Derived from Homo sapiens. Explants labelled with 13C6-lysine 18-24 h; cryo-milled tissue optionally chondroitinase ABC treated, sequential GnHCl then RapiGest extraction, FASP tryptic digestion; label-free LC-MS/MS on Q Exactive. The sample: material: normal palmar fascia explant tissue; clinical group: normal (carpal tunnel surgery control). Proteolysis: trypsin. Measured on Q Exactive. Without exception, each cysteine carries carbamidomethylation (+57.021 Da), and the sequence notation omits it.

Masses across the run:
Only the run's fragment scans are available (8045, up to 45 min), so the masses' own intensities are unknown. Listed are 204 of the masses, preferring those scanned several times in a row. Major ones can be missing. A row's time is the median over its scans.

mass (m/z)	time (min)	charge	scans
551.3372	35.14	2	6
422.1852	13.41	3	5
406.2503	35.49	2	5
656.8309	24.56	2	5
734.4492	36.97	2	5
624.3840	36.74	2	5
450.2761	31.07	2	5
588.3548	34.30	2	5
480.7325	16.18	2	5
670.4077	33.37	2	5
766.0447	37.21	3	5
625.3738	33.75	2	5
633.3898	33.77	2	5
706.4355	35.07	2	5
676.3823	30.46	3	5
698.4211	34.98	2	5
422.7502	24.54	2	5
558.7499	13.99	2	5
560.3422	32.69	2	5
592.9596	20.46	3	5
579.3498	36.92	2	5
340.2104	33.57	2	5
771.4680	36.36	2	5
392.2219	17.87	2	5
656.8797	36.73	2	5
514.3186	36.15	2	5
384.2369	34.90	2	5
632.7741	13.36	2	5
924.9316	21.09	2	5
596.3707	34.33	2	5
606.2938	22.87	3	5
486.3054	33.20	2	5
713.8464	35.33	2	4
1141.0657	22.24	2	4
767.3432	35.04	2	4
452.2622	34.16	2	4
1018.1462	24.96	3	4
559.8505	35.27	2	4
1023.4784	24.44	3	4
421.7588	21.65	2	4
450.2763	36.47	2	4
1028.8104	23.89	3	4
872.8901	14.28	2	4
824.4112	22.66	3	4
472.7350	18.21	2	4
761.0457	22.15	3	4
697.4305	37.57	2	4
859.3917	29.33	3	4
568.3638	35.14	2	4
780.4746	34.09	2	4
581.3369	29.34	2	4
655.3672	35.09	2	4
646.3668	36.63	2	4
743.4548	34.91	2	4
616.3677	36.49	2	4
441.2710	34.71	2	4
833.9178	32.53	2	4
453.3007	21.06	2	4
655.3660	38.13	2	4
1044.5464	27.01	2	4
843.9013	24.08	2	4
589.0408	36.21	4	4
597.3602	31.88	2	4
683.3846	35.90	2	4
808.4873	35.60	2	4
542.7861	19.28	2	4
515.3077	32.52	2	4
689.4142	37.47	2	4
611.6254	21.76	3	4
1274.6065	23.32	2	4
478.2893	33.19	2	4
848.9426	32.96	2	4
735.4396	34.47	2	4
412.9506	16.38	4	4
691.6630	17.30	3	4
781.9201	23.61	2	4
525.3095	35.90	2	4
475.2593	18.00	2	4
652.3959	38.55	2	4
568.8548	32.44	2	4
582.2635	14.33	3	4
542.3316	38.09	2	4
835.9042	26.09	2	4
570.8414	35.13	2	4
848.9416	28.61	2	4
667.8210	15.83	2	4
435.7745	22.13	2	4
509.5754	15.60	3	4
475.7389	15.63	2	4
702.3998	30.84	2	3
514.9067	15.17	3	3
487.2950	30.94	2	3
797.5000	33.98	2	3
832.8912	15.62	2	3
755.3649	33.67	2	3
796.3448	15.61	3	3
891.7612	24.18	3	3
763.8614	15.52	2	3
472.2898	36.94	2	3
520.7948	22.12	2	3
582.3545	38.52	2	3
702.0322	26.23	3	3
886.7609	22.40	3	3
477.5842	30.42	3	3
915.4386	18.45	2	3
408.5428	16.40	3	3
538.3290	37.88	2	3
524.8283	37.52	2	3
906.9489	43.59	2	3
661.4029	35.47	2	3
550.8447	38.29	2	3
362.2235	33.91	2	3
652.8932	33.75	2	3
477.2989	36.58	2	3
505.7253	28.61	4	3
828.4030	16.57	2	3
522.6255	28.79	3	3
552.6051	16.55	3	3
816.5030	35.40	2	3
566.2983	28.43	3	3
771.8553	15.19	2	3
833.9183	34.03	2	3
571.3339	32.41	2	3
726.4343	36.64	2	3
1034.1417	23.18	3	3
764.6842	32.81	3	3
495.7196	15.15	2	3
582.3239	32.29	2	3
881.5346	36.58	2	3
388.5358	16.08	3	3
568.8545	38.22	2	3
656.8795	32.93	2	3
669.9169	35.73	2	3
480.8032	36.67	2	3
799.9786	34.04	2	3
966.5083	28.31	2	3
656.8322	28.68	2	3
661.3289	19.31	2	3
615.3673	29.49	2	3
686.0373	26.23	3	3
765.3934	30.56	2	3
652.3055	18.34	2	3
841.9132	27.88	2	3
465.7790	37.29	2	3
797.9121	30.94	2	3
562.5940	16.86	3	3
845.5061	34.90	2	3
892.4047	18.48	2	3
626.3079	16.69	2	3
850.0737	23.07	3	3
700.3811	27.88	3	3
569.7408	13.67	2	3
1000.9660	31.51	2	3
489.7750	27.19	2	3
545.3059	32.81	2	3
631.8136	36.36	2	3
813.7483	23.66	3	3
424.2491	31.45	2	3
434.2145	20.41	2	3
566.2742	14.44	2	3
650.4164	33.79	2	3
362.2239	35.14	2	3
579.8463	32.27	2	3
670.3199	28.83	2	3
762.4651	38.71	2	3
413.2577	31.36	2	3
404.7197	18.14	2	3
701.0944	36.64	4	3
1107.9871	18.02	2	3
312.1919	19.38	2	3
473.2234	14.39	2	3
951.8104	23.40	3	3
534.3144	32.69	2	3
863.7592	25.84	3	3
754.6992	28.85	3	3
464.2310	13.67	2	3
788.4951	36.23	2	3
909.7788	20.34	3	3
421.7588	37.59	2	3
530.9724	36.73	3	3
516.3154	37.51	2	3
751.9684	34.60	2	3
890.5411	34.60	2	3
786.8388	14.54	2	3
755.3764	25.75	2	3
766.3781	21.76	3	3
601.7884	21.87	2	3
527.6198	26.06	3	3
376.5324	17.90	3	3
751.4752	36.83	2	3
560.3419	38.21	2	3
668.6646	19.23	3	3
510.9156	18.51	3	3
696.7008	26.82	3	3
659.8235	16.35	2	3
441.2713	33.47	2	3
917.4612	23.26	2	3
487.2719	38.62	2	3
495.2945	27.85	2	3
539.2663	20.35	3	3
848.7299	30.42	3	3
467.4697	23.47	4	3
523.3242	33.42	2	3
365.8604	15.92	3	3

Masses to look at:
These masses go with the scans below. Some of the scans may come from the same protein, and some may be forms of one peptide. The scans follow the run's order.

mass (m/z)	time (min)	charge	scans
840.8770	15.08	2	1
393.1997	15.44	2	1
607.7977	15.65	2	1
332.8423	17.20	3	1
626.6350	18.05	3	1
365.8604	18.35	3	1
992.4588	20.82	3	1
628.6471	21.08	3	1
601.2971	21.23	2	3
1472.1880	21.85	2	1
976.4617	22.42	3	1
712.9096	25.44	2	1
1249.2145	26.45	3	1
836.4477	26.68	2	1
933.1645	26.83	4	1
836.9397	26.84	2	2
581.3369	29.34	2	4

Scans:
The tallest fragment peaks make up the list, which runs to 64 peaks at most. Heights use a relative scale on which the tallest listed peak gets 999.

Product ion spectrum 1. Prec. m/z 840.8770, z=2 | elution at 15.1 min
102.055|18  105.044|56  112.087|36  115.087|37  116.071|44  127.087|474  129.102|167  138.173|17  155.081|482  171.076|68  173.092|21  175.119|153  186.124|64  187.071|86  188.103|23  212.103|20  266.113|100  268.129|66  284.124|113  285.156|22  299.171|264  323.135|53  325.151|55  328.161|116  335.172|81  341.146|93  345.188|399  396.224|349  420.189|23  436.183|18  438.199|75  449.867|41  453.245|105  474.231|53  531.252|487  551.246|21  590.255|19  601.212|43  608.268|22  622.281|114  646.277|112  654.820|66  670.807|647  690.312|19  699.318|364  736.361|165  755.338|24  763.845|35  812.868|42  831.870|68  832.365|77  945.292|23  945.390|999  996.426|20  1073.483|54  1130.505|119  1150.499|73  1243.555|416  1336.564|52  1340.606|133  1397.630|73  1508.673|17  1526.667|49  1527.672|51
Explained peaks:
175.119 → y1 +R
345.188 → y3 +P[Oxidation]G
474.231 → y4 +E
531.252 → y5 +G
646.277 → y6 +D
945.390 → y9 +P[Oxidation]GE
1073.483 → y10 +K
1130.505 → y11 +G
1243.555 → y12 +P[Oxidation]
622.281 → y12++
1340.606 → y13 +P
670.807 → y13++
1397.630 → y14 +G
699.318 → y14++
1526.667 → y15 +E
763.845 → y15++
155.081 → b2 +GP
284.124 → b3 +E
341.146 → b4 +G
438.199 → b5 +P
551.246 → b6 +P[Oxidation]
608.268 → b7 +G
736.361 → b8 +K
1150.499 → b12
1336.564 → b14 +GE
328.161 → y3-NH3
690.312 → y14-H2O++
1508.673 → y15-H2O
266.113 → b3-H2O
323.135 → b4-H2O
420.189 → b5-H2O
590.255 → b7-H2O
127.087 → a2
831.870 → p-H2O++
832.365 → p-NH3++
171.076 → internal P[Oxidation]G
186.124 → internal GK
187.071 → internal EG
268.129 → internal GPP[Oxidation]
299.171 → internal P[Oxidation]GK
325.151 → internal GPP[Oxidation]G
396.224 → internal PP[Oxidation]GK
601.212 → internal P[Oxidation]GEDGE
102.055 → imm(E)
112.087 → imm(R-NH3)
1527.672 → y15 isotope
Likeliest peptide: GPEGPP[Oxidation]GKP[Oxidation]GEDGEP[Oxidation]GR [likely]
Protein: Collagen alpha-2(V) chain (COL5A2, P05997), if the peptide is right

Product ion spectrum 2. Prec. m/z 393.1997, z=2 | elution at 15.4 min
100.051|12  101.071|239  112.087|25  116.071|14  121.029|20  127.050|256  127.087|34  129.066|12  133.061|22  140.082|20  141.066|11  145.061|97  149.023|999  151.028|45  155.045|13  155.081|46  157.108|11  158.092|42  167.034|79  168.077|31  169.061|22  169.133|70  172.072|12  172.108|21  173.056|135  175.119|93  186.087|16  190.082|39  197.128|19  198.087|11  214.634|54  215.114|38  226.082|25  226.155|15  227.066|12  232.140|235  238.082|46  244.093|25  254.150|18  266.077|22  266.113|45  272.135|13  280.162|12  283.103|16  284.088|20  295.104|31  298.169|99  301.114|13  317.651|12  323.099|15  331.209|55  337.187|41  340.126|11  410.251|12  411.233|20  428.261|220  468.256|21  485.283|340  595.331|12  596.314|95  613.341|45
Explained peaks:
175.119 → y1 +R
232.140 → y2 +G
331.209 → y3 +V
428.261 → y4 +P
214.634 → y4++
485.283 → y5 +G
613.341 → y6 +Q
173.056 → b2 +GD
301.114 → b3 +Q
157.108 → y1-H2O
158.092 → y1-NH3
215.114 → y2-NH3
410.251 → y4-H2O
411.233 → y4-NH3
468.256 → y5-NH3
596.314 → y6-NH3
155.045 → b2-H2O
283.103 → b3-H2O
284.088 → b3-NH3
340.126 → b4-H2O
145.061 → a2
254.150 → internal GPV
101.071 → imm(Q)
112.087 → imm(R-NH3)
Likeliest peptide: GDQGPVGR [near certain]
Protein: Collagen alpha-2(I) chain (COL1A2, P08123)

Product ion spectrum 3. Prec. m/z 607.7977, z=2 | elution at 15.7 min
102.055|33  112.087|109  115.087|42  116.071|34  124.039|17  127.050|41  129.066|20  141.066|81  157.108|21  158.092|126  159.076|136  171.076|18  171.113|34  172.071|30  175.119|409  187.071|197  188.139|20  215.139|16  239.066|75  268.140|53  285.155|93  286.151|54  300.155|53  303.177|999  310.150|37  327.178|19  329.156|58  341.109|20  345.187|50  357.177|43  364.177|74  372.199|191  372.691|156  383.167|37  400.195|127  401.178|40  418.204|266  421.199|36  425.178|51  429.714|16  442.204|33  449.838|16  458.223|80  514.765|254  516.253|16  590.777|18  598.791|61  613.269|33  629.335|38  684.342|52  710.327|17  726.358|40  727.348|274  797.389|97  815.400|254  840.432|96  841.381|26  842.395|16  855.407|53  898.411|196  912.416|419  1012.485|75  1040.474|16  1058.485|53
Explained peaks:
175.119 → y1 +R
303.177 → y3 +GA
418.204 → y4 +D
372.691 → y7++ +P[Oxidation]GR
429.714 → y8++ +N
458.223 → y9++ +G
514.765 → y10++ +I
187.071 → b2 +GE
300.155 → b3 +I
357.177 → b4 +G
797.389 → b8
912.416 → b9 +D
1040.474 → b11 +GA
157.108 → y1-H2O
158.092 → y1-NH3
286.151 → y3-NH3
400.195 → y4-H2O
401.178 → y4-NH3
726.358 → y7-H2O
727.348 → y7-NH3
364.177 → y7-NH3++
421.199 → y8-NH3++
898.411 → y9-NH3
159.076 → a2
1012.485 → a11
598.791 → p-H2O++
129.066 → internal GA
171.076 → internal P[Oxidation]G
171.113 → internal IG
172.071 → internal GN
285.155 → internal IGN
327.178 → internal P[Oxidation]GR
329.156 → internal GRD
442.204 → internal P[Oxidation]GRD
102.055 → imm(E)
112.087 → imm(R-NH3)
Likeliest peptide: GEIGNP[Oxidation]GRDGAR [likely]
Protein: Collagen alpha-2(I) chain (COL1A2, P08123), if the peptide is right

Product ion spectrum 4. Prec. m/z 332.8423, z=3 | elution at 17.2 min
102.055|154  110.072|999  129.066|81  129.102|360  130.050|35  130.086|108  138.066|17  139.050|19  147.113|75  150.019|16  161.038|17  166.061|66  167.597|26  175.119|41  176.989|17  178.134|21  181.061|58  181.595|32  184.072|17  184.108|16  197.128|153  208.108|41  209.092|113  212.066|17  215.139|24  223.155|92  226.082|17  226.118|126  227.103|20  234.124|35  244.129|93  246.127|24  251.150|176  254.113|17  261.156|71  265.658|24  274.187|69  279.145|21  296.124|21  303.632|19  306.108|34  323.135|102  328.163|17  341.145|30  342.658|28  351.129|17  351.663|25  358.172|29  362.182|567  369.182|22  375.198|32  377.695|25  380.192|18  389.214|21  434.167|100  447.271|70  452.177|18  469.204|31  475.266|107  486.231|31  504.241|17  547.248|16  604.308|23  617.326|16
Explained peaks:
147.113 → y1 +K
261.156 → y2 +N
375.198 → y3 +N
504.241 → y4 +E
617.326 → y5 +L
377.695 → y6++ +H
380.192 → b3 +EIH
129.102 → y1-H2O
130.086 → y1-NH3
244.129 → y2-NH3
358.172 → y3-NH3
486.231 → y4-H2O
369.182 → y6-NH3++
362.182 → b3-H2O
181.595 → b3-H2O++
475.266 → b4-H2O
604.308 → b5-H2O
102.055 → a1
215.139 → a2
223.155 → internal IH-CO
251.150 → internal IH
110.072 → imm(H)
Likeliest peptide: EIHLENNK [near certain]
Protein: Asporin (ASPN, Q9BXN1)

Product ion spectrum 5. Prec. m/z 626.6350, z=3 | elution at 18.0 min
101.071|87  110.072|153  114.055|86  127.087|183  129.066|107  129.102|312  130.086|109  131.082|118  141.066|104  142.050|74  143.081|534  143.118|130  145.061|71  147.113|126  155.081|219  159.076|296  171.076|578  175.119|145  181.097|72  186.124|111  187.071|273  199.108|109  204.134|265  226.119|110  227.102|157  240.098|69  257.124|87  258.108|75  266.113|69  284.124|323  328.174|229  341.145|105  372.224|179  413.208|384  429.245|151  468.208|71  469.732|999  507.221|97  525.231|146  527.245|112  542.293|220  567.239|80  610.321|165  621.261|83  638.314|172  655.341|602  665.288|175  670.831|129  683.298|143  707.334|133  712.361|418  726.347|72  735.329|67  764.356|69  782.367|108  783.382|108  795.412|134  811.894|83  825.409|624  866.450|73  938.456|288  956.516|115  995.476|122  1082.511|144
Explained peaks:
147.113 → y1 +K
204.134 → y2 +G
372.224 → y4 +PA
429.245 → y5 +G
542.293 → y6 +P[Oxidation]
655.341 → y7 +P[Oxidation]
328.174 → y7++
712.361 → y8 +G
825.409 → y9 +P[Oxidation]
413.208 → y9++
938.456 → y10 +P[Oxidation]
469.732 → y10++
995.476 → y11 +G
1082.511 → y12 +S
811.894 → y18++
159.076 → b2 +TG
683.298 → b8
129.102 → y1-H2O
130.086 → y1-NH3
186.124 → y2-H2O
638.314 → y7-NH3
141.066 → b2-H2O
665.288 → b8-H2O
131.082 → a2
101.071 → internal AG-CO
127.087 → internal GP-CO
129.066 → internal AG
143.081 → internal P[Oxidation]G-CO
145.061 → internal SG
155.081 → internal GP
171.076 → internal P[Oxidation]G
199.108 → internal P[Oxidation]P[Oxidation]-CO
226.119 → internal GPA
227.102 → internal P[Oxidation]P[Oxidation]
240.098 → internal GP[Oxidation]S-H2O
258.108 → internal GP[Oxidation]S
284.124 → internal P[Oxidation]GP[Oxidation]
341.145 → internal GP[Oxidation]P[Oxidation]G
468.208 → internal PP[Oxidation]GP[Oxidation]S
525.231 → internal PP[Oxidation]GP[Oxidation]SG
567.239 → internal P[Oxidation]P[Oxidation]GP[Oxidation]P[Oxidation]G
Likeliest peptide: TGPP[Oxidation]GP[Oxidation]SGISGP[Oxidation]P[Oxidation]GP[Oxidation]P[Oxidation]GPAGK [toss-up] / TGP[Oxidation]P[Oxidation]GPSGISGP[Oxidation]P[Oxidation]GP[Oxidation]P[Oxidation]GPAGK [long shot]
The doubt is over which residue is modified.
Protein: Collagen alpha-2(I) chain (COL1A2, P08123), if the peptide is right

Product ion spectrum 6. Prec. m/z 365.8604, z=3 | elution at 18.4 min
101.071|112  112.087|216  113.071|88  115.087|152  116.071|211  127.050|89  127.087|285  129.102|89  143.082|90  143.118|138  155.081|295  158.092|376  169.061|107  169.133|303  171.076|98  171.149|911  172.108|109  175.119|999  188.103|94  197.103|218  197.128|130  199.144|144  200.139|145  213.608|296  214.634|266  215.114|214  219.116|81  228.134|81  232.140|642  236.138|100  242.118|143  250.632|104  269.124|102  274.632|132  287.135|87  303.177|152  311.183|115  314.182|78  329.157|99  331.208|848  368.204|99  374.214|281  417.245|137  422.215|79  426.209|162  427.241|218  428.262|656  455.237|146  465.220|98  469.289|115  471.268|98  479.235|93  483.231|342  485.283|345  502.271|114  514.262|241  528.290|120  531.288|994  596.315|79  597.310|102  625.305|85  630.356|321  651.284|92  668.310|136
Compared with scan 2, the neutral mass is about 310.17 Da heavier. The peaks in common include that scan's y1, y2, y3, y4, y4++ and y5. Moved by the same mass: that scan's b2 to 483.231 (b5 here).
Explained peaks:
175.119 → y1 +R
232.140 → y2 +G
331.208 → y3 +V
428.262 → y4 +P
214.634 → y4++
485.283 → y5 +G
155.081 → b2 +GP
311.183 → b3 +R
368.204 → b4 +G
483.231 → b5 +D
242.118 → b5++
668.310 → b7 +QG
158.092 → y1-NH3
215.114 → y2-NH3
314.182 → y3-NH3
596.315 → y6-NH3
465.220 → b5-H2O
651.284 → b7-NH3
127.087 → a2
455.237 → a5
169.133 → internal PV-CO
197.128 → internal PV
329.157 → internal RGD
426.209 → internal PRGD
101.071 → imm(Q)
112.087 → imm(R-NH3)
Likeliest peptide: GPRGDQGPVGR [near certain]
Protein: Collagen alpha-2(I) chain (COL1A2, P08123)

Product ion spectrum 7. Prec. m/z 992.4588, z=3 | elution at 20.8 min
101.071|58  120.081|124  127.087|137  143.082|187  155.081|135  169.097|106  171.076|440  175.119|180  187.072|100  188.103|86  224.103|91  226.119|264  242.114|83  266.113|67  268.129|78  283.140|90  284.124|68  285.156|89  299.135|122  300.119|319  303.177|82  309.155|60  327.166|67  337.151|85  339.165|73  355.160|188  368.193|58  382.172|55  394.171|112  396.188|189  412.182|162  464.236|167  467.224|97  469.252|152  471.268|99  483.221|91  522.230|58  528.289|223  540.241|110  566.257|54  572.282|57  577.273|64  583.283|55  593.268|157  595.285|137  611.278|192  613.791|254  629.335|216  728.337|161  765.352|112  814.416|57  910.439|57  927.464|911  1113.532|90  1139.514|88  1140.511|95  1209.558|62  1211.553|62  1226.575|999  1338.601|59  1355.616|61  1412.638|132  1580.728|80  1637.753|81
Explained peaks:
175.119 → y1 +R
303.177 → y3 +GA
471.268 → y5 +PA
528.289 → y6 +G
629.335 → y7 +T
814.416 → y9 +GQ
927.464 → y10 +P[Oxidation]
464.236 → y10++
1113.532 → y12 +GE
1226.575 → y13 +P[Oxidation]
613.791 → y13++
1355.616 → y14 +E
1412.638 → y15 +G
1580.728 → y17 +PA
1637.753 → y18 +G
171.076 → b2 +GP[Oxidation]
284.124 → b3 +P[Oxidation]
412.182 → b5 +GA
483.221 → b6 +A
540.241 → b7 +G
611.278 → b8 +A
1338.601 → b15
910.439 → y10-NH3
1209.558 → y13-NH3
266.113 → b3-H2O
394.171 → b5-H2O
522.230 → b7-H2O
593.268 → b8-H2O
143.082 → a2
583.283 → a8
127.087 → internal GP-CO
155.081 → internal GP
169.097 → internal PA
187.072 → internal GE
226.119 → internal PQ
242.114 → internal P[Oxidation]GA
268.129 → internal P[Oxidation]GP
283.140 → internal GPQ
299.135 → internal P[Oxidation]GQ
300.119 → internal GEP[Oxidation]
327.166 → internal TGPA
339.165 → internal AP[Oxidation]GP
355.160 → internal P[Oxidation]P[Oxidation]GA
396.188 → internal P[Oxidation]GPQ
101.071 → imm(Q)
120.081 → imm(F)
Likeliest peptide: GP[Oxidation]P[Oxidation]GAAGAP[Oxidation]GPQGFQGPAGEP[Oxidation]GEP[Oxidation]GQTGPAGAR [toss-up] / GP[Oxidation]P[Oxidation]GAAGAPGP[Oxidation]QGFQGPAGEP[Oxidation]GEP[Oxidation]GQTGPAGAR [long shot]
The doubt is over which residue is modified.
Protein: Collagen alpha-2(I) chain (COL1A2, P08123), if the peptide is right

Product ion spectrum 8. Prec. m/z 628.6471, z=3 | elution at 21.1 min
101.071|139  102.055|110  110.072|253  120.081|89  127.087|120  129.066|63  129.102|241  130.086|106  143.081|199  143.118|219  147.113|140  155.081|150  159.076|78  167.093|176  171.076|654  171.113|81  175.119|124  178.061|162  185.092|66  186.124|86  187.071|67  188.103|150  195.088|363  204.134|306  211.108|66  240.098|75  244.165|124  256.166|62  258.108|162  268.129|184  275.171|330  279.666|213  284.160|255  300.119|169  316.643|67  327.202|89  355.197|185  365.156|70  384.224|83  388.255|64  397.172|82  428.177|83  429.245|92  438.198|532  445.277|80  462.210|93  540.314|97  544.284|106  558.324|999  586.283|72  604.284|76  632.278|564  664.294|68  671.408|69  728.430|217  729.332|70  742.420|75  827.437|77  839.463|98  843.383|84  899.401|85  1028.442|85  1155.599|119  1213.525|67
Explained peaks:
147.113 → y1 +K
204.134 → y2 +G
275.171 → y3 +A
388.255 → y4 +L
445.277 → y5 +G
558.324 → y6 +P[Oxidation]
279.666 → y6++
671.408 → y7 +L
728.430 → y8 +G
1155.599 → y12
195.088 → b2 +GH
365.156 → b4 +P[Oxidation]G
462.210 → b5 +P
632.278 → b7 +P[Oxidation]G
316.643 → b7++
729.332 → b8 +P
899.401 → b10 +P[Oxidation]G
1028.442 → b11 +E
1213.525 → b13 +QG
129.102 → y1-H2O
130.086 → y1-NH3
186.124 → y2-H2O
839.463 → y9-NH3
167.093 → a2
604.284 → a7
127.087 → internal GP-CO
129.066 → internal AG
143.081 → internal P[Oxidation]G-CO
143.118 → internal GL-CO
155.081 → internal GP
159.076 → internal GE-CO
171.076 → internal P[Oxidation]G
171.113 → internal GL
187.071 → internal GE
211.108 → internal PP[Oxidation]
240.098 → internal EQ-H2O
258.108 → internal EQ
268.129 → internal P[Oxidation]GP
284.160 → internal GLP[Oxidation]
300.119 → internal P[Oxidation]GE
355.197 → internal P[Oxidation]GLA
397.172 → internal PP[Oxidation]GE
428.177 → internal P[Oxidation]GEQ
438.198 → internal P[Oxidation]GPP[Oxidation]G
101.071 → imm(Q)
102.055 → imm(E)
110.072 → imm(H)
Likeliest peptide: GHP[Oxidation]GPP[Oxidation]GPP[Oxidation]GEQGLP[Oxidation]GLAGK [likely]
Protein: Collagen alpha-1(V) chain (COL5A1, P20908), if the peptide is right

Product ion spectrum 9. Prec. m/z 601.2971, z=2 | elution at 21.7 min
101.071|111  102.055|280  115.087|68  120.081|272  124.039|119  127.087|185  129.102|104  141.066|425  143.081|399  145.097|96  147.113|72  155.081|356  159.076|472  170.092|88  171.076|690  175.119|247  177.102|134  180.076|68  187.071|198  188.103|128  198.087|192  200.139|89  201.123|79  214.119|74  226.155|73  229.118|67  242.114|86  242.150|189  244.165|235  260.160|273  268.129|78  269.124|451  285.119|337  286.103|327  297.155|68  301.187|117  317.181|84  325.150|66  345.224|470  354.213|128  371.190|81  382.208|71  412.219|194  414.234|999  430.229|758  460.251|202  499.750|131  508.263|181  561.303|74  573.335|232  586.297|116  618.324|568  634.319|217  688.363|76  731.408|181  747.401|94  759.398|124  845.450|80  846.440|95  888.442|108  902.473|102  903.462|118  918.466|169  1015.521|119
Explained peaks:
147.113 → y1 +K
244.165 → y2 +P
301.187 → y3 +G
414.234 → y4 +P[Oxidation]
561.303 → y5 +F
618.324 → y6 +G
731.408 → y7 +I
845.450 → y8 +N
902.473 → y9 +G
1015.521 → y10 +P[Oxidation]
508.263 → y10++
187.071 → b2 +GE
129.102 → y1-H2O
226.155 → y2-H2O
499.750 → y10-NH3++
159.076 → a2
268.129 → internal P[Oxidation]GP
285.119 → internal P[Oxidation]GN
102.055 → imm(E)
120.081 → imm(F)
Likeliest peptide: GEP[Oxidation]GNIGFP[Oxidation]GPK [likely]
Protein: Collagen alpha-2(I) chain (COL1A2, P08123), if the peptide is right

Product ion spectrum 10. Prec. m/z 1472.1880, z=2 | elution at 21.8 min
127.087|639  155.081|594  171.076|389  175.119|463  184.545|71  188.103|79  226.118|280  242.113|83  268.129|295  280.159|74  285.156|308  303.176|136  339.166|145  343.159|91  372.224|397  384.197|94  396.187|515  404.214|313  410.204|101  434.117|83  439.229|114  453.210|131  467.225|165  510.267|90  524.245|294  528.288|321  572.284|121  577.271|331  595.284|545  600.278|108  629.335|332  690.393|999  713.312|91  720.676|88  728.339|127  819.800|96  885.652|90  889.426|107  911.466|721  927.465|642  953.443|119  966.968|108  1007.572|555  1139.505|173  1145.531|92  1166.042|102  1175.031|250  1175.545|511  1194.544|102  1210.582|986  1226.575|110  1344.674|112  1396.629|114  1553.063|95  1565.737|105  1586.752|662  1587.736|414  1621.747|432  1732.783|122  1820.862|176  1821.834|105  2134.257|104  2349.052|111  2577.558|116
Explained peaks:
175.119 → y1 +R
303.176 → y3 +GA
528.288 → y6 +GPA
629.335 → y7 +T
911.466 → y10 +PGQ
1210.582 → y13 +P[Oxidation]GE
1396.629 → y15 +GE
1621.747 → y18 +GPA
2349.052 → y25
1175.031 → y25++
155.081 → b2 +GP
268.129 → b3 +P[Oxidation]
396.187 → b5 +GA
467.225 → b6 +A
524.245 → b7 +G
595.284 → b8 +A
1194.544 → b14
1732.783 → y19-NH3
1166.042 → y25-H2O++
577.271 → b8-H2O
1586.752 → b19-H2O
1587.736 → b19-NH3
127.087 → a2
439.229 → a6
171.076 → internal P[Oxidation]G
226.118 → internal PQ
242.113 → internal P[Oxidation]GA
339.166 → internal PP[Oxidation]GA
410.204 → internal PP[Oxidation]GAA
453.210 → internal P[Oxidation]GPQG
600.278 → internal P[Oxidation]GPQGF
Likeliest peptide: GPP[Oxidation]GAAGAP[Oxidation]GPQGFQGPAGEP[Oxidation]GEPGQTGPAGAR [long shot] / GPP[Oxidation]GAAGAP[Oxidation]GPQGFQGPAGEPGEP[Oxidation]GQTGPAGAR [long shot]
The doubt is over which residue is modified.
Protein: Collagen alpha-2(I) chain (COL1A2, P08123), if the peptide is right

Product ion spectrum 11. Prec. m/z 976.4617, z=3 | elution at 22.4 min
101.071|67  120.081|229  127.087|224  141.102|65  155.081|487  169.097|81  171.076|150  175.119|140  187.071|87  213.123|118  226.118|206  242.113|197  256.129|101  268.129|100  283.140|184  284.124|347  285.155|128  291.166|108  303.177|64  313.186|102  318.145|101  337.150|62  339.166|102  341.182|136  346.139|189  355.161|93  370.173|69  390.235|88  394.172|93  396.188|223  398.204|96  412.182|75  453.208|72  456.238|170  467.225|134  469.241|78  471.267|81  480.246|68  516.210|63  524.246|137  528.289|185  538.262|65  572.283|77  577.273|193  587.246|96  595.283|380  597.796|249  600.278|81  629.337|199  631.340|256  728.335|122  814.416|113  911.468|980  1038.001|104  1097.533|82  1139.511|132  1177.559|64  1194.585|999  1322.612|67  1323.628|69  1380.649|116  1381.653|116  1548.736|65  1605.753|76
Explained peaks:
175.119 → y1 +R
303.177 → y3 +GA
471.267 → y5 +PA
528.289 → y6 +G
629.337 → y7 +T
814.416 → y9 +GQ
911.468 → y10 +P
456.238 → y10++
1097.533 → y12 +GE
1194.585 → y13 +P
597.796 → y13++
1323.628 → y14 +E
1380.649 → y15 +G
1548.736 → y17 +PA
1605.753 → y18 +G
155.081 → b2 +GP
268.129 → b3 +P[Oxidation]
396.188 → b5 +GA
467.225 → b6 +A
524.246 → b7 +G
595.283 → b8 +A
1322.612 → b15
1177.559 → y13-NH3
577.273 → b8-H2O
127.087 → a2
141.102 → internal PA-CO
169.097 → internal PA
171.076 → internal P[Oxidation]G
187.071 → internal GE
226.118 → internal PQ
242.113 → internal P[Oxidation]GA
256.129 → internal TGP
283.140 → internal GPQ
284.124 → internal GEP
339.166 → internal PP[Oxidation]GA
355.161 → internal PAGE
370.173 → internal P[Oxidation]GAAG
412.182 → internal EPGQ
453.208 → internal P[Oxidation]GPQG
538.262 → internal PGQTGP
600.278 → internal P[Oxidation]GPQGF
101.071 → imm(Q)
120.081 → imm(F)
1381.653 → y15 isotope
Likeliest peptide: GPP[Oxidation]GAAGAP[Oxidation]GPQGFQGPAGEPGEPGQTGPAGAR [toss-up] / GP[Oxidation]PGAAGAP[Oxidation]GPQGFQGPAGEPGEPGQTGPAGAR [long shot]
The doubt is over which residue is modified.
Protein: Collagen alpha-2(I) chain (COL1A2, P08123), if the peptide is right

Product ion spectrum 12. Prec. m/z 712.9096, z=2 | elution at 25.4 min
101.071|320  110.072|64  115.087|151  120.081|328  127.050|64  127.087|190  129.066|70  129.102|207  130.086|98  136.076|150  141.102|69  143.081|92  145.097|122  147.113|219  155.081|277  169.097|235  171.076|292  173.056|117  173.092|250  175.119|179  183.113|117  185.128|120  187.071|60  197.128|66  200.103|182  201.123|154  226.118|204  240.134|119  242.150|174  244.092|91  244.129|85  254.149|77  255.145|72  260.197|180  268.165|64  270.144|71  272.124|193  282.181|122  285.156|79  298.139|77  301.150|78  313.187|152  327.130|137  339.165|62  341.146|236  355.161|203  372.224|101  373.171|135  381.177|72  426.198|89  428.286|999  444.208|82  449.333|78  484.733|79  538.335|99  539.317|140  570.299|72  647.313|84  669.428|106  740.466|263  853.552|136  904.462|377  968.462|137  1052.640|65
Explained peaks:
147.113 → y1 +K
260.197 → y2 +L
428.286 → y4 +PA
669.428 → y6 +LQ
740.466 → y7 +A
853.552 → y8 +I
1052.640 → y10 +AQ
173.056 → b2 +GD
272.124 → b3 +V
373.171 → b4 +T
444.208 → b5 +A
129.102 → y1-H2O
130.086 → y1-NH3
539.317 → y5-NH3
355.161 → b4-H2O
426.198 → b5-H2O
244.129 → a3
282.181 → internal PAL
301.150 → internal TAQ
313.187 → internal AQI
101.071 → imm(Q)
Likeliest peptide: GDVTAQIALQPALK [near certain]
Protein: Superoxide dismutase [Mn], mitochondrial (SOD2, P04179)

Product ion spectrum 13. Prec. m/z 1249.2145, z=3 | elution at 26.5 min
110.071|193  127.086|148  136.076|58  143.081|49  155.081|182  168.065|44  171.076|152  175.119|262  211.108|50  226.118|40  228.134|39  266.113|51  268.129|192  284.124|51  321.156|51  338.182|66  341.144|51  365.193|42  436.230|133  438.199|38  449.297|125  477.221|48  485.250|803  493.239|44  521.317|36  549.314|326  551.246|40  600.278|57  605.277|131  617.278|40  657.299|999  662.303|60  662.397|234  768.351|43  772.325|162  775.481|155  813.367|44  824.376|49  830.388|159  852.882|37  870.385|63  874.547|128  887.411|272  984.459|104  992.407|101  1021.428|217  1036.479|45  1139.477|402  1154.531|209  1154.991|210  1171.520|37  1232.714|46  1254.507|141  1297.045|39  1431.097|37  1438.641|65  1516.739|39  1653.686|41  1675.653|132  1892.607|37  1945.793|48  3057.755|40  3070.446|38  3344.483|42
Explained peaks:
175.119 → y1 +R
338.182 → y2 +Y
485.250 → y3 +F
600.278 → y4 +D
657.299 → y5 +G
772.325 → y6 +D
992.407 → y8 +GY
1139.477 → y9 +F
1254.507 → y10 +D
1675.653 → y15
1021.428 → y19++
1154.991 → y22++ +PP[Oxidation]G
155.081 → b2 +GP
477.221 → b5 +QGH
605.277 → b6 +Q
662.303 → b7 +G
830.388 → b9 +PA
887.411 → b10 +G
984.459 → b11 +P
1154.531 → b13 +P[Oxidation]G
824.376 → b18++
852.882 → b19++ +G
321.156 → y2-NH3
266.113 → b3-NH3
813.367 → b9-NH3
870.385 → b10-NH3
127.086 → a2
143.081 → internal P[Oxidation]G-CO
171.076 → internal P[Oxidation]G
211.108 → internal PP[Oxidation]
226.118 → internal PQ
268.129 → internal GPP[Oxidation]
284.124 → internal P[Oxidation]GP[Oxidation]
341.144 → internal GP[Oxidation]P[Oxidation]G
438.199 → internal P[Oxidation]GPP[Oxidation]G
493.239 → internal PAGPP[Oxidation]G
551.246 → internal PP[Oxidation]GP[Oxidation]P[Oxidation]G
110.071 → imm(H)
136.076 → imm(Y)
Likeliest peptide: GPQGHQGPAGPP[Oxidation]GP[Oxidation]P[Oxidation]GPP[Oxidation]GPP[Oxidation]GVSGGGYDFGYDGDFYR [likely]
Protein: Collagen alpha-2(I) chain (COL1A2, P08123), if the peptide is right

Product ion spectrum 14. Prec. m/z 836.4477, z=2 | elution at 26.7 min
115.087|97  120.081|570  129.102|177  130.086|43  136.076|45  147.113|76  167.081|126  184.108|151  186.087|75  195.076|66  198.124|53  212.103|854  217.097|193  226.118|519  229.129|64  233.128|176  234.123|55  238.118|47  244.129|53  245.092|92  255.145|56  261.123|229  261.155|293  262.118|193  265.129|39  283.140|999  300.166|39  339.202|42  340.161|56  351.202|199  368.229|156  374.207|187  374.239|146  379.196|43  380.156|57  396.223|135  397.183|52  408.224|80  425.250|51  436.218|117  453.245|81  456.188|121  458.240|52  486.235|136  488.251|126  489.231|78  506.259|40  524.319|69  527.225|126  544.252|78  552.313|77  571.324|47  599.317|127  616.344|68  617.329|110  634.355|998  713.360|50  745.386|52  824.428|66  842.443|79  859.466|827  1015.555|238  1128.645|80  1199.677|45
Explained peaks:
147.113 → y1 +K
261.155 → y2 +N
374.239 → y3 +L
634.355 → y5 +PY
859.466 → y7 +PQ
1015.555 → y9 +GV
1128.645 → y10 +I
1199.677 → y11 +A
262.118 → b2 +FN
544.252 → b5 +PNA
129.102 → y1-H2O
130.086 → y1-NH3
244.129 → y2-NH3
617.329 → y5-NH3
745.386 → y6-NH3
842.443 → y7-NH3
245.092 → b2-NH3
456.188 → b4-NH3
527.225 → b5-NH3
234.123 → a2
184.108 → internal NP-CO
186.087 → internal NA
198.124 → internal PQ-CO
212.103 → internal NP
226.118 → internal PQ
233.128 → internal PY-CO
261.123 → internal PY
283.140 → internal PNA
374.207 → internal PYL
396.223 → internal PNAI
397.183 → internal NPNA
453.245 → internal PNAIG
486.235 → internal PQPY
488.251 → internal PYLN
552.313 → internal PNAIGV
599.317 → internal PQPYL
713.360 → internal PQPYLN
120.081 → imm(F)
136.076 → imm(Y)
Likeliest peptide: FNPNAIGVPQPYLNK [near certain]
Protein: Cartilage intermediate layer protein 1 (CILP, O75339)

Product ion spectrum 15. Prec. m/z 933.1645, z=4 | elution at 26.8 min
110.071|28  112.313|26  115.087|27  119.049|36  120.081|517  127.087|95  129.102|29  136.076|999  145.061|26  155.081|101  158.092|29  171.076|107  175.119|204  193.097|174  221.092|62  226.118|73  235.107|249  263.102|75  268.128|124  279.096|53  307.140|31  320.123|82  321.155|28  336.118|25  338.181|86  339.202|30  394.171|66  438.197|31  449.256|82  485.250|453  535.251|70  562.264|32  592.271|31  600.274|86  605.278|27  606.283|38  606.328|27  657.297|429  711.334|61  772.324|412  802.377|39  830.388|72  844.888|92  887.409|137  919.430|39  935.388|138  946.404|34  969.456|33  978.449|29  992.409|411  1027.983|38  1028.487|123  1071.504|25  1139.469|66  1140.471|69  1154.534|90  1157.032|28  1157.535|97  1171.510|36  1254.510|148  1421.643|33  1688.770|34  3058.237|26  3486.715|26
Explained peaks:
175.119 → y1 +R
338.181 → y2 +Y
485.250 → y3 +F
600.274 → y4 +D
657.297 → y5 +G
772.324 → y6 +D
935.388 → y7 +Y
992.409 → y8 +G
1139.469 → y9 +F
1254.510 → y10 +D
155.081 → b2 +GP
605.278 → b6
830.388 → b9 +GPA
887.409 → b10 +G
1154.534 → b13 +PP[Oxidation]G
1421.643 → b16 +PP[Oxidation]G
711.334 → b16++
1688.770 → b19 +P[Oxidation]PG
844.888 → b19++
978.449 → b22++ +PP[Oxidation]G
1027.983 → b23++ +V
1071.504 → b24++ +S
1157.032 → b27++ +GGG
158.092 → y1-NH3
321.155 → y2-NH3
127.087 → a2
145.061 → internal SG
171.076 → internal P[Oxidation]G
193.097 → internal GY-CO
221.092 → internal GY
226.118 → internal PQ
235.107 → internal DF-CO
263.102 → internal DF
268.128 → internal GPP[Oxidation]
279.096 → internal YD
320.123 → internal DFG
336.118 → internal GYD
438.197 → internal P[Oxidation]GPP[Oxidation]G
535.251 → internal PP[Oxidation]GPP[Oxidation]G
110.071 → imm(H)
120.081 → imm(F)
136.076 → imm(Y)
1140.471 → y9 isotope
Likeliest peptide: GPQGHQGPAGPP[Oxidation]GPP[Oxidation]GP[Oxidation]PGPP[Oxidation]GVSGGGYDFGYDGDFYR [long shot] / GPQGHQGPAGP[Oxidation]PGPP[Oxidation]GPP[Oxidation]GPP[Oxidation]GVSGGGYDFGYDGDFYR [long shot]
The doubt is over which residue is modified.
Protein: Collagen alpha-2(I) chain (COL1A2, P08123), if the peptide is right

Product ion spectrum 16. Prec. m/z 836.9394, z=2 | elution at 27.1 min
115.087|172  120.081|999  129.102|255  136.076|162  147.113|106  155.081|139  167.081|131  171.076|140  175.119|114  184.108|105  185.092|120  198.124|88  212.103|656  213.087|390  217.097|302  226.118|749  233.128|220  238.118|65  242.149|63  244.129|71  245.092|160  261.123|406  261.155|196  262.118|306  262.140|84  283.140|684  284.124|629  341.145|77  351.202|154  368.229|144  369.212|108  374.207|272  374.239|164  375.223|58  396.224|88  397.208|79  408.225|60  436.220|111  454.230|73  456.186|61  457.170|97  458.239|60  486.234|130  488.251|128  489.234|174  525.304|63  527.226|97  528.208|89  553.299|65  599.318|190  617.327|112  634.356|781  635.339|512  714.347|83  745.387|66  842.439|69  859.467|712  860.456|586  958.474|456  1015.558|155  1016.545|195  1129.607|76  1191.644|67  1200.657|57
Against scan 14, this peptide measures about 0.98 Da heavier. Recurring here: scan 14's b2, y1, y2, y3 and y5. Moved by the same mass: that scan's y7 to 860.456, y9 to 1016.545, y11 to 1200.657.
Explained peaks:
147.113 → y1 +K
261.155 → y2 +N
374.239 → y3 +L
634.356 → y5 +PY
860.456 → y7 +PQ[Deamidated]
1016.545 → y9 +GV
1200.657 → y11 +AI
262.118 → b2 +FN
714.347 → b7
129.102 → y1-H2O
244.129 → y2-NH3
617.327 → y5-NH3
245.092 → b2-NH3
456.186 → b4-NH3
527.226 → b5-NH3
242.149 → internal AIG
283.140 → internal PNA
374.207 → internal PYL
396.224 → internal PNAI
488.251 → internal PYLN
120.081 → imm(F)
136.076 → imm(Y)
Likeliest peptide: FNPNAIGVPQ[Deamidated]PYLNK [toss-up] / FNPNAIGVPQPYLN[Deamidated]K [long shot] / FNPN[Deamidated]AIGVPQPYLNK [long shot]
The doubt is over which residue is modified.
Protein: Cartilage intermediate layer protein 1 (CILP, O75339)

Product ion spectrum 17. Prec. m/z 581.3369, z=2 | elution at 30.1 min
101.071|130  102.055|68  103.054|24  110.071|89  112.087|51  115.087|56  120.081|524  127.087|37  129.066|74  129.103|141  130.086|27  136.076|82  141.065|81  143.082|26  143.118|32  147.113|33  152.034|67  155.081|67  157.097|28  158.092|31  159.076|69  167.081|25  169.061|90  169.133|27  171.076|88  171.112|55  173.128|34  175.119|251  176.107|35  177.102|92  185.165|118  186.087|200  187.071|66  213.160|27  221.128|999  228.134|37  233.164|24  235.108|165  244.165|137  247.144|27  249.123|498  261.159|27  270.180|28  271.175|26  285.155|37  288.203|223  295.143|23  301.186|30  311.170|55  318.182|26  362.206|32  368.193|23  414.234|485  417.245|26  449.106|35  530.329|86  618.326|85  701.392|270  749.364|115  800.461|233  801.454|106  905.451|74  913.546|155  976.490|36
Explained peaks:
175.119 → y1 +R
288.203 → y2 +I
417.245 → y3 +E
530.329 → y4 +L
701.392 → y6 +GN
800.461 → y7 +V
913.546 → y8 +L
249.123 → b2 +TF
362.206 → b3 +L
158.092 → y1-NH3
271.175 → y2-NH3
221.128 → a2
129.103 → internal VG-CO
157.097 → internal VG
185.165 → internal LV-CO
213.160 → internal LV
228.134 → internal NL
233.164 → internal FL-CO
261.159 → internal FL
270.180 → internal LVG
285.155 → internal GNL
102.055 → imm(E)
112.087 → imm(R-NH3)
120.081 → imm(F)
Likeliest peptide: TFLVGNLEIR [near certain]
Protein: Cartilage intermediate layer protein 1 (CILP, O75339)

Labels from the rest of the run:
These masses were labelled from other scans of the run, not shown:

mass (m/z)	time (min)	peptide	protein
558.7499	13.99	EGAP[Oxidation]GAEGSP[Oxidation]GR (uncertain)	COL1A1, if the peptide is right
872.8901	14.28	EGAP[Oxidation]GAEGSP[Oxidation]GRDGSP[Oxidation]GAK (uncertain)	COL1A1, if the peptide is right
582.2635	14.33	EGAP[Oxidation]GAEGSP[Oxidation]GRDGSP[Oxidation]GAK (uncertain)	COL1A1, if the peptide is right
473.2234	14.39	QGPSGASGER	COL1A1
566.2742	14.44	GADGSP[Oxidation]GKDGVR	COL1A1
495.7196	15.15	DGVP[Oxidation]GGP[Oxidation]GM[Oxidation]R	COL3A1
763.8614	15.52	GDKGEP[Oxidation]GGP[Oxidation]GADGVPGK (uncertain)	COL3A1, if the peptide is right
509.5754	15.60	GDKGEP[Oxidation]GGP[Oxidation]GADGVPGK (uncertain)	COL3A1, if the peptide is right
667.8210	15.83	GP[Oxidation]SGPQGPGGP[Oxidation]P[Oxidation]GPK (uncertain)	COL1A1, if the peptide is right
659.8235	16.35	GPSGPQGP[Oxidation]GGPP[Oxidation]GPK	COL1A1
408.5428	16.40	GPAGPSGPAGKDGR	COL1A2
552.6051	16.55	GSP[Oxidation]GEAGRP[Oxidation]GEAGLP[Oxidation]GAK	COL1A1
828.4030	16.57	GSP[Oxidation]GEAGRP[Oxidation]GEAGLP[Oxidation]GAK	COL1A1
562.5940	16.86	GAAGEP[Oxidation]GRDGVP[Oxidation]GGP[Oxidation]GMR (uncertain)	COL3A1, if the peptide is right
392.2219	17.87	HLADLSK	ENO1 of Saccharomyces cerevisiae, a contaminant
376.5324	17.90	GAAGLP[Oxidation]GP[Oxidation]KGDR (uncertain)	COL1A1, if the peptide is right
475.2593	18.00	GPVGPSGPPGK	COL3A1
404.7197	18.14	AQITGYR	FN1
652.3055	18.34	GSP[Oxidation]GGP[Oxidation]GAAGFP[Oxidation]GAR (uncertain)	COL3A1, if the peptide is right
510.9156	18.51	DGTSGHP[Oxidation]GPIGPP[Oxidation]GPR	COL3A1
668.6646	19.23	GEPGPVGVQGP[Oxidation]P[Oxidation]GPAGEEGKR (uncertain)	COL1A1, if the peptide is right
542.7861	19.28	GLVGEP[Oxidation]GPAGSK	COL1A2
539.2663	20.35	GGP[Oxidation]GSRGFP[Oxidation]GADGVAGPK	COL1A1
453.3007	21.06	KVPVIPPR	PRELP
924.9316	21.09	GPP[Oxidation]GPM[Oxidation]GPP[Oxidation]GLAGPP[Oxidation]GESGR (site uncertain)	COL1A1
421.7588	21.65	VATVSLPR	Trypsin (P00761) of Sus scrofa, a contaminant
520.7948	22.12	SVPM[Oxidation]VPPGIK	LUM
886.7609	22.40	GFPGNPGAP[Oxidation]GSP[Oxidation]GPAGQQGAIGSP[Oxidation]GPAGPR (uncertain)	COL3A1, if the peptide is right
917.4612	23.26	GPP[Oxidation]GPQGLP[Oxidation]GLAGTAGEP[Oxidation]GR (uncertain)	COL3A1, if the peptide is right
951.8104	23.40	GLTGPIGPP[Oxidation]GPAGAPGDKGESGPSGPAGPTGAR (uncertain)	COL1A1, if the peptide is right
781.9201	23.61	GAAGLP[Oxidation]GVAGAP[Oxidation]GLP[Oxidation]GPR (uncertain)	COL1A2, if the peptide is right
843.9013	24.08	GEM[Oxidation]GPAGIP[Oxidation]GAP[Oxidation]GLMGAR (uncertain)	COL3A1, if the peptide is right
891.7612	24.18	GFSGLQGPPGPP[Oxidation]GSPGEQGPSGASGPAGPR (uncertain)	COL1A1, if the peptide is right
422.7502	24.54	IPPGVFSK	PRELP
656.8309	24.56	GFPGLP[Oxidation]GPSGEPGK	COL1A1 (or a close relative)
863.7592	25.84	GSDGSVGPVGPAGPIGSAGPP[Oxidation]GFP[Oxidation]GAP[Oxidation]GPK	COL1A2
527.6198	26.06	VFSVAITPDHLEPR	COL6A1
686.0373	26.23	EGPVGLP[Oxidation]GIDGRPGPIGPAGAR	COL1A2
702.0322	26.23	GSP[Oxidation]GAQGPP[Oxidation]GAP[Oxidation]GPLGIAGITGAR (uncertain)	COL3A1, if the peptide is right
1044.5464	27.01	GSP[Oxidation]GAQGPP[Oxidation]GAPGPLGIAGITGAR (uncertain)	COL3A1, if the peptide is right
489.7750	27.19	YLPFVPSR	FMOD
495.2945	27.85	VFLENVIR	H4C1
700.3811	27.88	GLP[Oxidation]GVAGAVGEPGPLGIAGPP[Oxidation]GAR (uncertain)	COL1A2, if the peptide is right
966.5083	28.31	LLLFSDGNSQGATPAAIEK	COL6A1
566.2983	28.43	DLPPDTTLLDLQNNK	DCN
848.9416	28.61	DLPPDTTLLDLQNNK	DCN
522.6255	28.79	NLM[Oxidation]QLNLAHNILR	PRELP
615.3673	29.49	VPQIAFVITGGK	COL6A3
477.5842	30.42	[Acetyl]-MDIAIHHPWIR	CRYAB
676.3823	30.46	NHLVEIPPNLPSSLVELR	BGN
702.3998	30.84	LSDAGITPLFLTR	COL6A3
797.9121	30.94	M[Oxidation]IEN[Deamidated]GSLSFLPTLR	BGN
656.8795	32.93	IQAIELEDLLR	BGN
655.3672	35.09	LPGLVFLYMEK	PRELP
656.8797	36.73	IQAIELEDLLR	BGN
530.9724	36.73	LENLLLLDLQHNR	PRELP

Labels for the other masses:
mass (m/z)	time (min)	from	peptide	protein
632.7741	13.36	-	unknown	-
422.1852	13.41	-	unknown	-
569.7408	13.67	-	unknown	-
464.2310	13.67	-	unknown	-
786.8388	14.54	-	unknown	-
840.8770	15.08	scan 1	GPEGPP[Oxidation]GKP[Oxidation]GEDGEP[Oxidation]GR (uncertain)	COL5A2, if the peptide is right
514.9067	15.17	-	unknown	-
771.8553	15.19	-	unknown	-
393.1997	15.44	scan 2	GDQGPVGR	COL1A2
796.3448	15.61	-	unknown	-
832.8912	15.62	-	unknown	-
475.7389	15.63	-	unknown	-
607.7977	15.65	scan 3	GEIGNP[Oxidation]GRDGAR (uncertain)	COL1A2, if the peptide is right
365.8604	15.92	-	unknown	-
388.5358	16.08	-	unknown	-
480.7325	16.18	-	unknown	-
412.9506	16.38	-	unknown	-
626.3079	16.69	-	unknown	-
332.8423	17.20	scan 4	EIHLENNK	ASPN
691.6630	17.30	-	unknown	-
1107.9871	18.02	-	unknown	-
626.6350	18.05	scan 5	TGPP[Oxidation]GP[Oxidation]SGISGP[Oxidation]P[Oxidation]GP[Oxidation]P[Oxidation]GPAGK (only a guess)	COL1A2, if the peptide is right
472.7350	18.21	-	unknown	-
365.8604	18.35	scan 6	GPRGDQGPVGR	COL1A2
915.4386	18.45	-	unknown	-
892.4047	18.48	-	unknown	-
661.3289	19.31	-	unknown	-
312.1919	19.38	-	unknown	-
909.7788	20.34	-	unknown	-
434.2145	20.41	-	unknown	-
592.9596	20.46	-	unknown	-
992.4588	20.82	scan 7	GP[Oxidation]P[Oxidation]GAAGAP[Oxidation]GPQGFQGPAGEP[Oxidation]GEP[Oxidation]GQTGPAGAR (only a guess)	COL1A2, if the peptide is right
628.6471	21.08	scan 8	GHP[Oxidation]GPP[Oxidation]GPP[Oxidation]GEQGLP[Oxidation]GLAGK (uncertain)	COL5A1, if the peptide is right
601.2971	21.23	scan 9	GEP[Oxidation]GNIGFP[Oxidation]GPK (uncertain)	COL1A2, if the peptide is right
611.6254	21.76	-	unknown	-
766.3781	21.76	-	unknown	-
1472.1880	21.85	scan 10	GPP[Oxidation]GAAGAP[Oxidation]GPQGFQGPAGEP[Oxidation]GEPGQTGPAGAR (only a guess)	COL1A2, if the peptide is right
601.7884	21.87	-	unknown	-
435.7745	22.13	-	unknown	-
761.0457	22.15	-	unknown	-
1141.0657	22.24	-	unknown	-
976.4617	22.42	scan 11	GPP[Oxidation]GAAGAP[Oxidation]GPQGFQGPAGEPGEPGQTGPAGAR (uncertain)	COL1A2, if the peptide is right
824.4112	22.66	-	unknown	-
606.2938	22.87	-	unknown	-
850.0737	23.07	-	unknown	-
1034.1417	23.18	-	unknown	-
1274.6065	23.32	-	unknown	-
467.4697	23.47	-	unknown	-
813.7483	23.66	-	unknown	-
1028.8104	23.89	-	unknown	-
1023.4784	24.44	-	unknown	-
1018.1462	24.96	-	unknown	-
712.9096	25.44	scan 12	GDVTAQIALQPALK	SOD2
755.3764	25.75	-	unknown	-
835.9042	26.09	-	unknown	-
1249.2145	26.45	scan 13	GPQGHQGPAGPP[Oxidation]GP[Oxidation]P[Oxidation]GPP[Oxidation]GPP[Oxidation]GVSGGGYDFGYDGDFYR (uncertain)	COL1A2, if the peptide is right
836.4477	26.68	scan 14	FNPNAIGVPQPYLNK	CILP
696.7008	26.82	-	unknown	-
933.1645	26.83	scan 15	GPQGHQGPAGPP[Oxidation]GPP[Oxidation]GP[Oxidation]PGPP[Oxidation]GVSGGGYDFGYDGDFYR (only a guess)	COL1A2, if the peptide is right
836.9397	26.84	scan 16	FNPNAIGVPQ[Deamidated]PYLNK (site uncertain)	CILP
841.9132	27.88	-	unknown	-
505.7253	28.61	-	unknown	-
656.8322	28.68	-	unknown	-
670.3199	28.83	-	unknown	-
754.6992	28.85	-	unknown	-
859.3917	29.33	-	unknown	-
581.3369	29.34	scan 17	TFLVGNLEIR	CILP
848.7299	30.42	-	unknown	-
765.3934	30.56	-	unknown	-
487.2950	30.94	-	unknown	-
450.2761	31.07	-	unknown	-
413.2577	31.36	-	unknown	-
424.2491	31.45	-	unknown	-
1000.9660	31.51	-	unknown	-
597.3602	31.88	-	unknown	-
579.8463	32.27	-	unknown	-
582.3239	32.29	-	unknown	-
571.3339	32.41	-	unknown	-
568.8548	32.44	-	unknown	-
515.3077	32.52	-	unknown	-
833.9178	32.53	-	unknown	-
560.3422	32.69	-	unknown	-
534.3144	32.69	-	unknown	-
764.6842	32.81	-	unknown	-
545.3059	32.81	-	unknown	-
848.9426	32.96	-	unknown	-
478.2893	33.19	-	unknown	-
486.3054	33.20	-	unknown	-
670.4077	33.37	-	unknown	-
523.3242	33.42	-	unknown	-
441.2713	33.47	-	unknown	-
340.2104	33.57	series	probably a PEG-type polymer or detergent, one of a series with steps of C2H4O	-
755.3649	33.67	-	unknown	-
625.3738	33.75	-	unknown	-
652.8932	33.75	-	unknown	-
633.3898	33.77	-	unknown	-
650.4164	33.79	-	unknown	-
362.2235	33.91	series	probably a PEG-type polymer or detergent, one of a series with steps of C2H4O	-
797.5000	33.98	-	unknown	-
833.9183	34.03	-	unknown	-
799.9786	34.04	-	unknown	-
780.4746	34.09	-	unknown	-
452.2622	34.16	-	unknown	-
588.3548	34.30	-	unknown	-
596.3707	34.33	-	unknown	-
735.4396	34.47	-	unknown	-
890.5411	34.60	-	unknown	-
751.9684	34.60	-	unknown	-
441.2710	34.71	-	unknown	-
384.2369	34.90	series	probably a PEG-type polymer or detergent, one of a series with steps of C2H4O	-
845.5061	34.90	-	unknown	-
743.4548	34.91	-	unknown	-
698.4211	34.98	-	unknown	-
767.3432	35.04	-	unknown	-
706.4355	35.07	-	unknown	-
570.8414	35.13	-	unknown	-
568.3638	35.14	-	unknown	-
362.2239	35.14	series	probably a PEG-type polymer or detergent, one of a series with steps of C2H4O	-
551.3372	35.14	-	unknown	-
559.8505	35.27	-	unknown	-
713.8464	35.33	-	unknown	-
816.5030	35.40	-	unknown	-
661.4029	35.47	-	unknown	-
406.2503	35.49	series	probably a PEG-type polymer or detergent, one of a series with steps of C2H4O	-
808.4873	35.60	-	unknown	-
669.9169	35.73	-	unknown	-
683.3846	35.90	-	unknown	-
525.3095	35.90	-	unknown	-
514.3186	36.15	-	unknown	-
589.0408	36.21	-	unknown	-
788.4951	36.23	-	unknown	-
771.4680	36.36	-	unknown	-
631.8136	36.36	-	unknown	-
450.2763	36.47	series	probably a PEG-type polymer or detergent, one of a series with steps of C2H4O	-
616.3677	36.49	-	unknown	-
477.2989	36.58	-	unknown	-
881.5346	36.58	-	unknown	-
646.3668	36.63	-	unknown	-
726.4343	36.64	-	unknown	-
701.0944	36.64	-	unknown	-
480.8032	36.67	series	probably a PEG-type polymer or detergent, one of a series with steps of C2H4O	-
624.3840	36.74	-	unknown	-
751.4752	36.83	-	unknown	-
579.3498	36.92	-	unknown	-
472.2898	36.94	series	probably a PEG-type polymer or detergent, one of a series with steps of C2H4O	-
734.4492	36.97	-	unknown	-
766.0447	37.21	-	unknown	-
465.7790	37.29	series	probably a PEG-type polymer or detergent, one of a series with steps of C2H4O	-
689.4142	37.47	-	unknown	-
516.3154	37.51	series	probably a PEG-type polymer or detergent, one of a series with steps of C2H4O	-
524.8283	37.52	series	probably a PEG-type polymer or detergent, one of a series with steps of C2H4O	-
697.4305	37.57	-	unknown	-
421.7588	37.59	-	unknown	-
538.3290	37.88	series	probably a PEG-type polymer or detergent, one of a series with steps of C2H4O	-
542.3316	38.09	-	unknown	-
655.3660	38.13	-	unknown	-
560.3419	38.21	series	probably a PEG-type polymer or detergent, one of a series with steps of C2H4O	-
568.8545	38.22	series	probably a PEG-type polymer or detergent, one of a series with steps of C2H4O	-
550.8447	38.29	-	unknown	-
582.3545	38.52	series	probably a PEG-type polymer or detergent, one of a series with steps of C2H4O	-
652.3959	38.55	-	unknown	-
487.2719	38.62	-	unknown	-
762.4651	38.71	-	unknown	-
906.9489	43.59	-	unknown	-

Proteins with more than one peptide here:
- Scans 2 and 6: 2 peptides of Collagen alpha-2(I) chain (COL1A2, P08123). These scans cover residues 820-830 of its 1366 residues. Scans 3, 5, 7, 9, 10, 11, 13 and 15 may belong here too.
- Scans 14, 16 and 17: 2 peptides of Cartilage intermediate layer protein 1 (CILP, O75339). These scans cover residues 728-737 and 842-856 of its 1184 residues.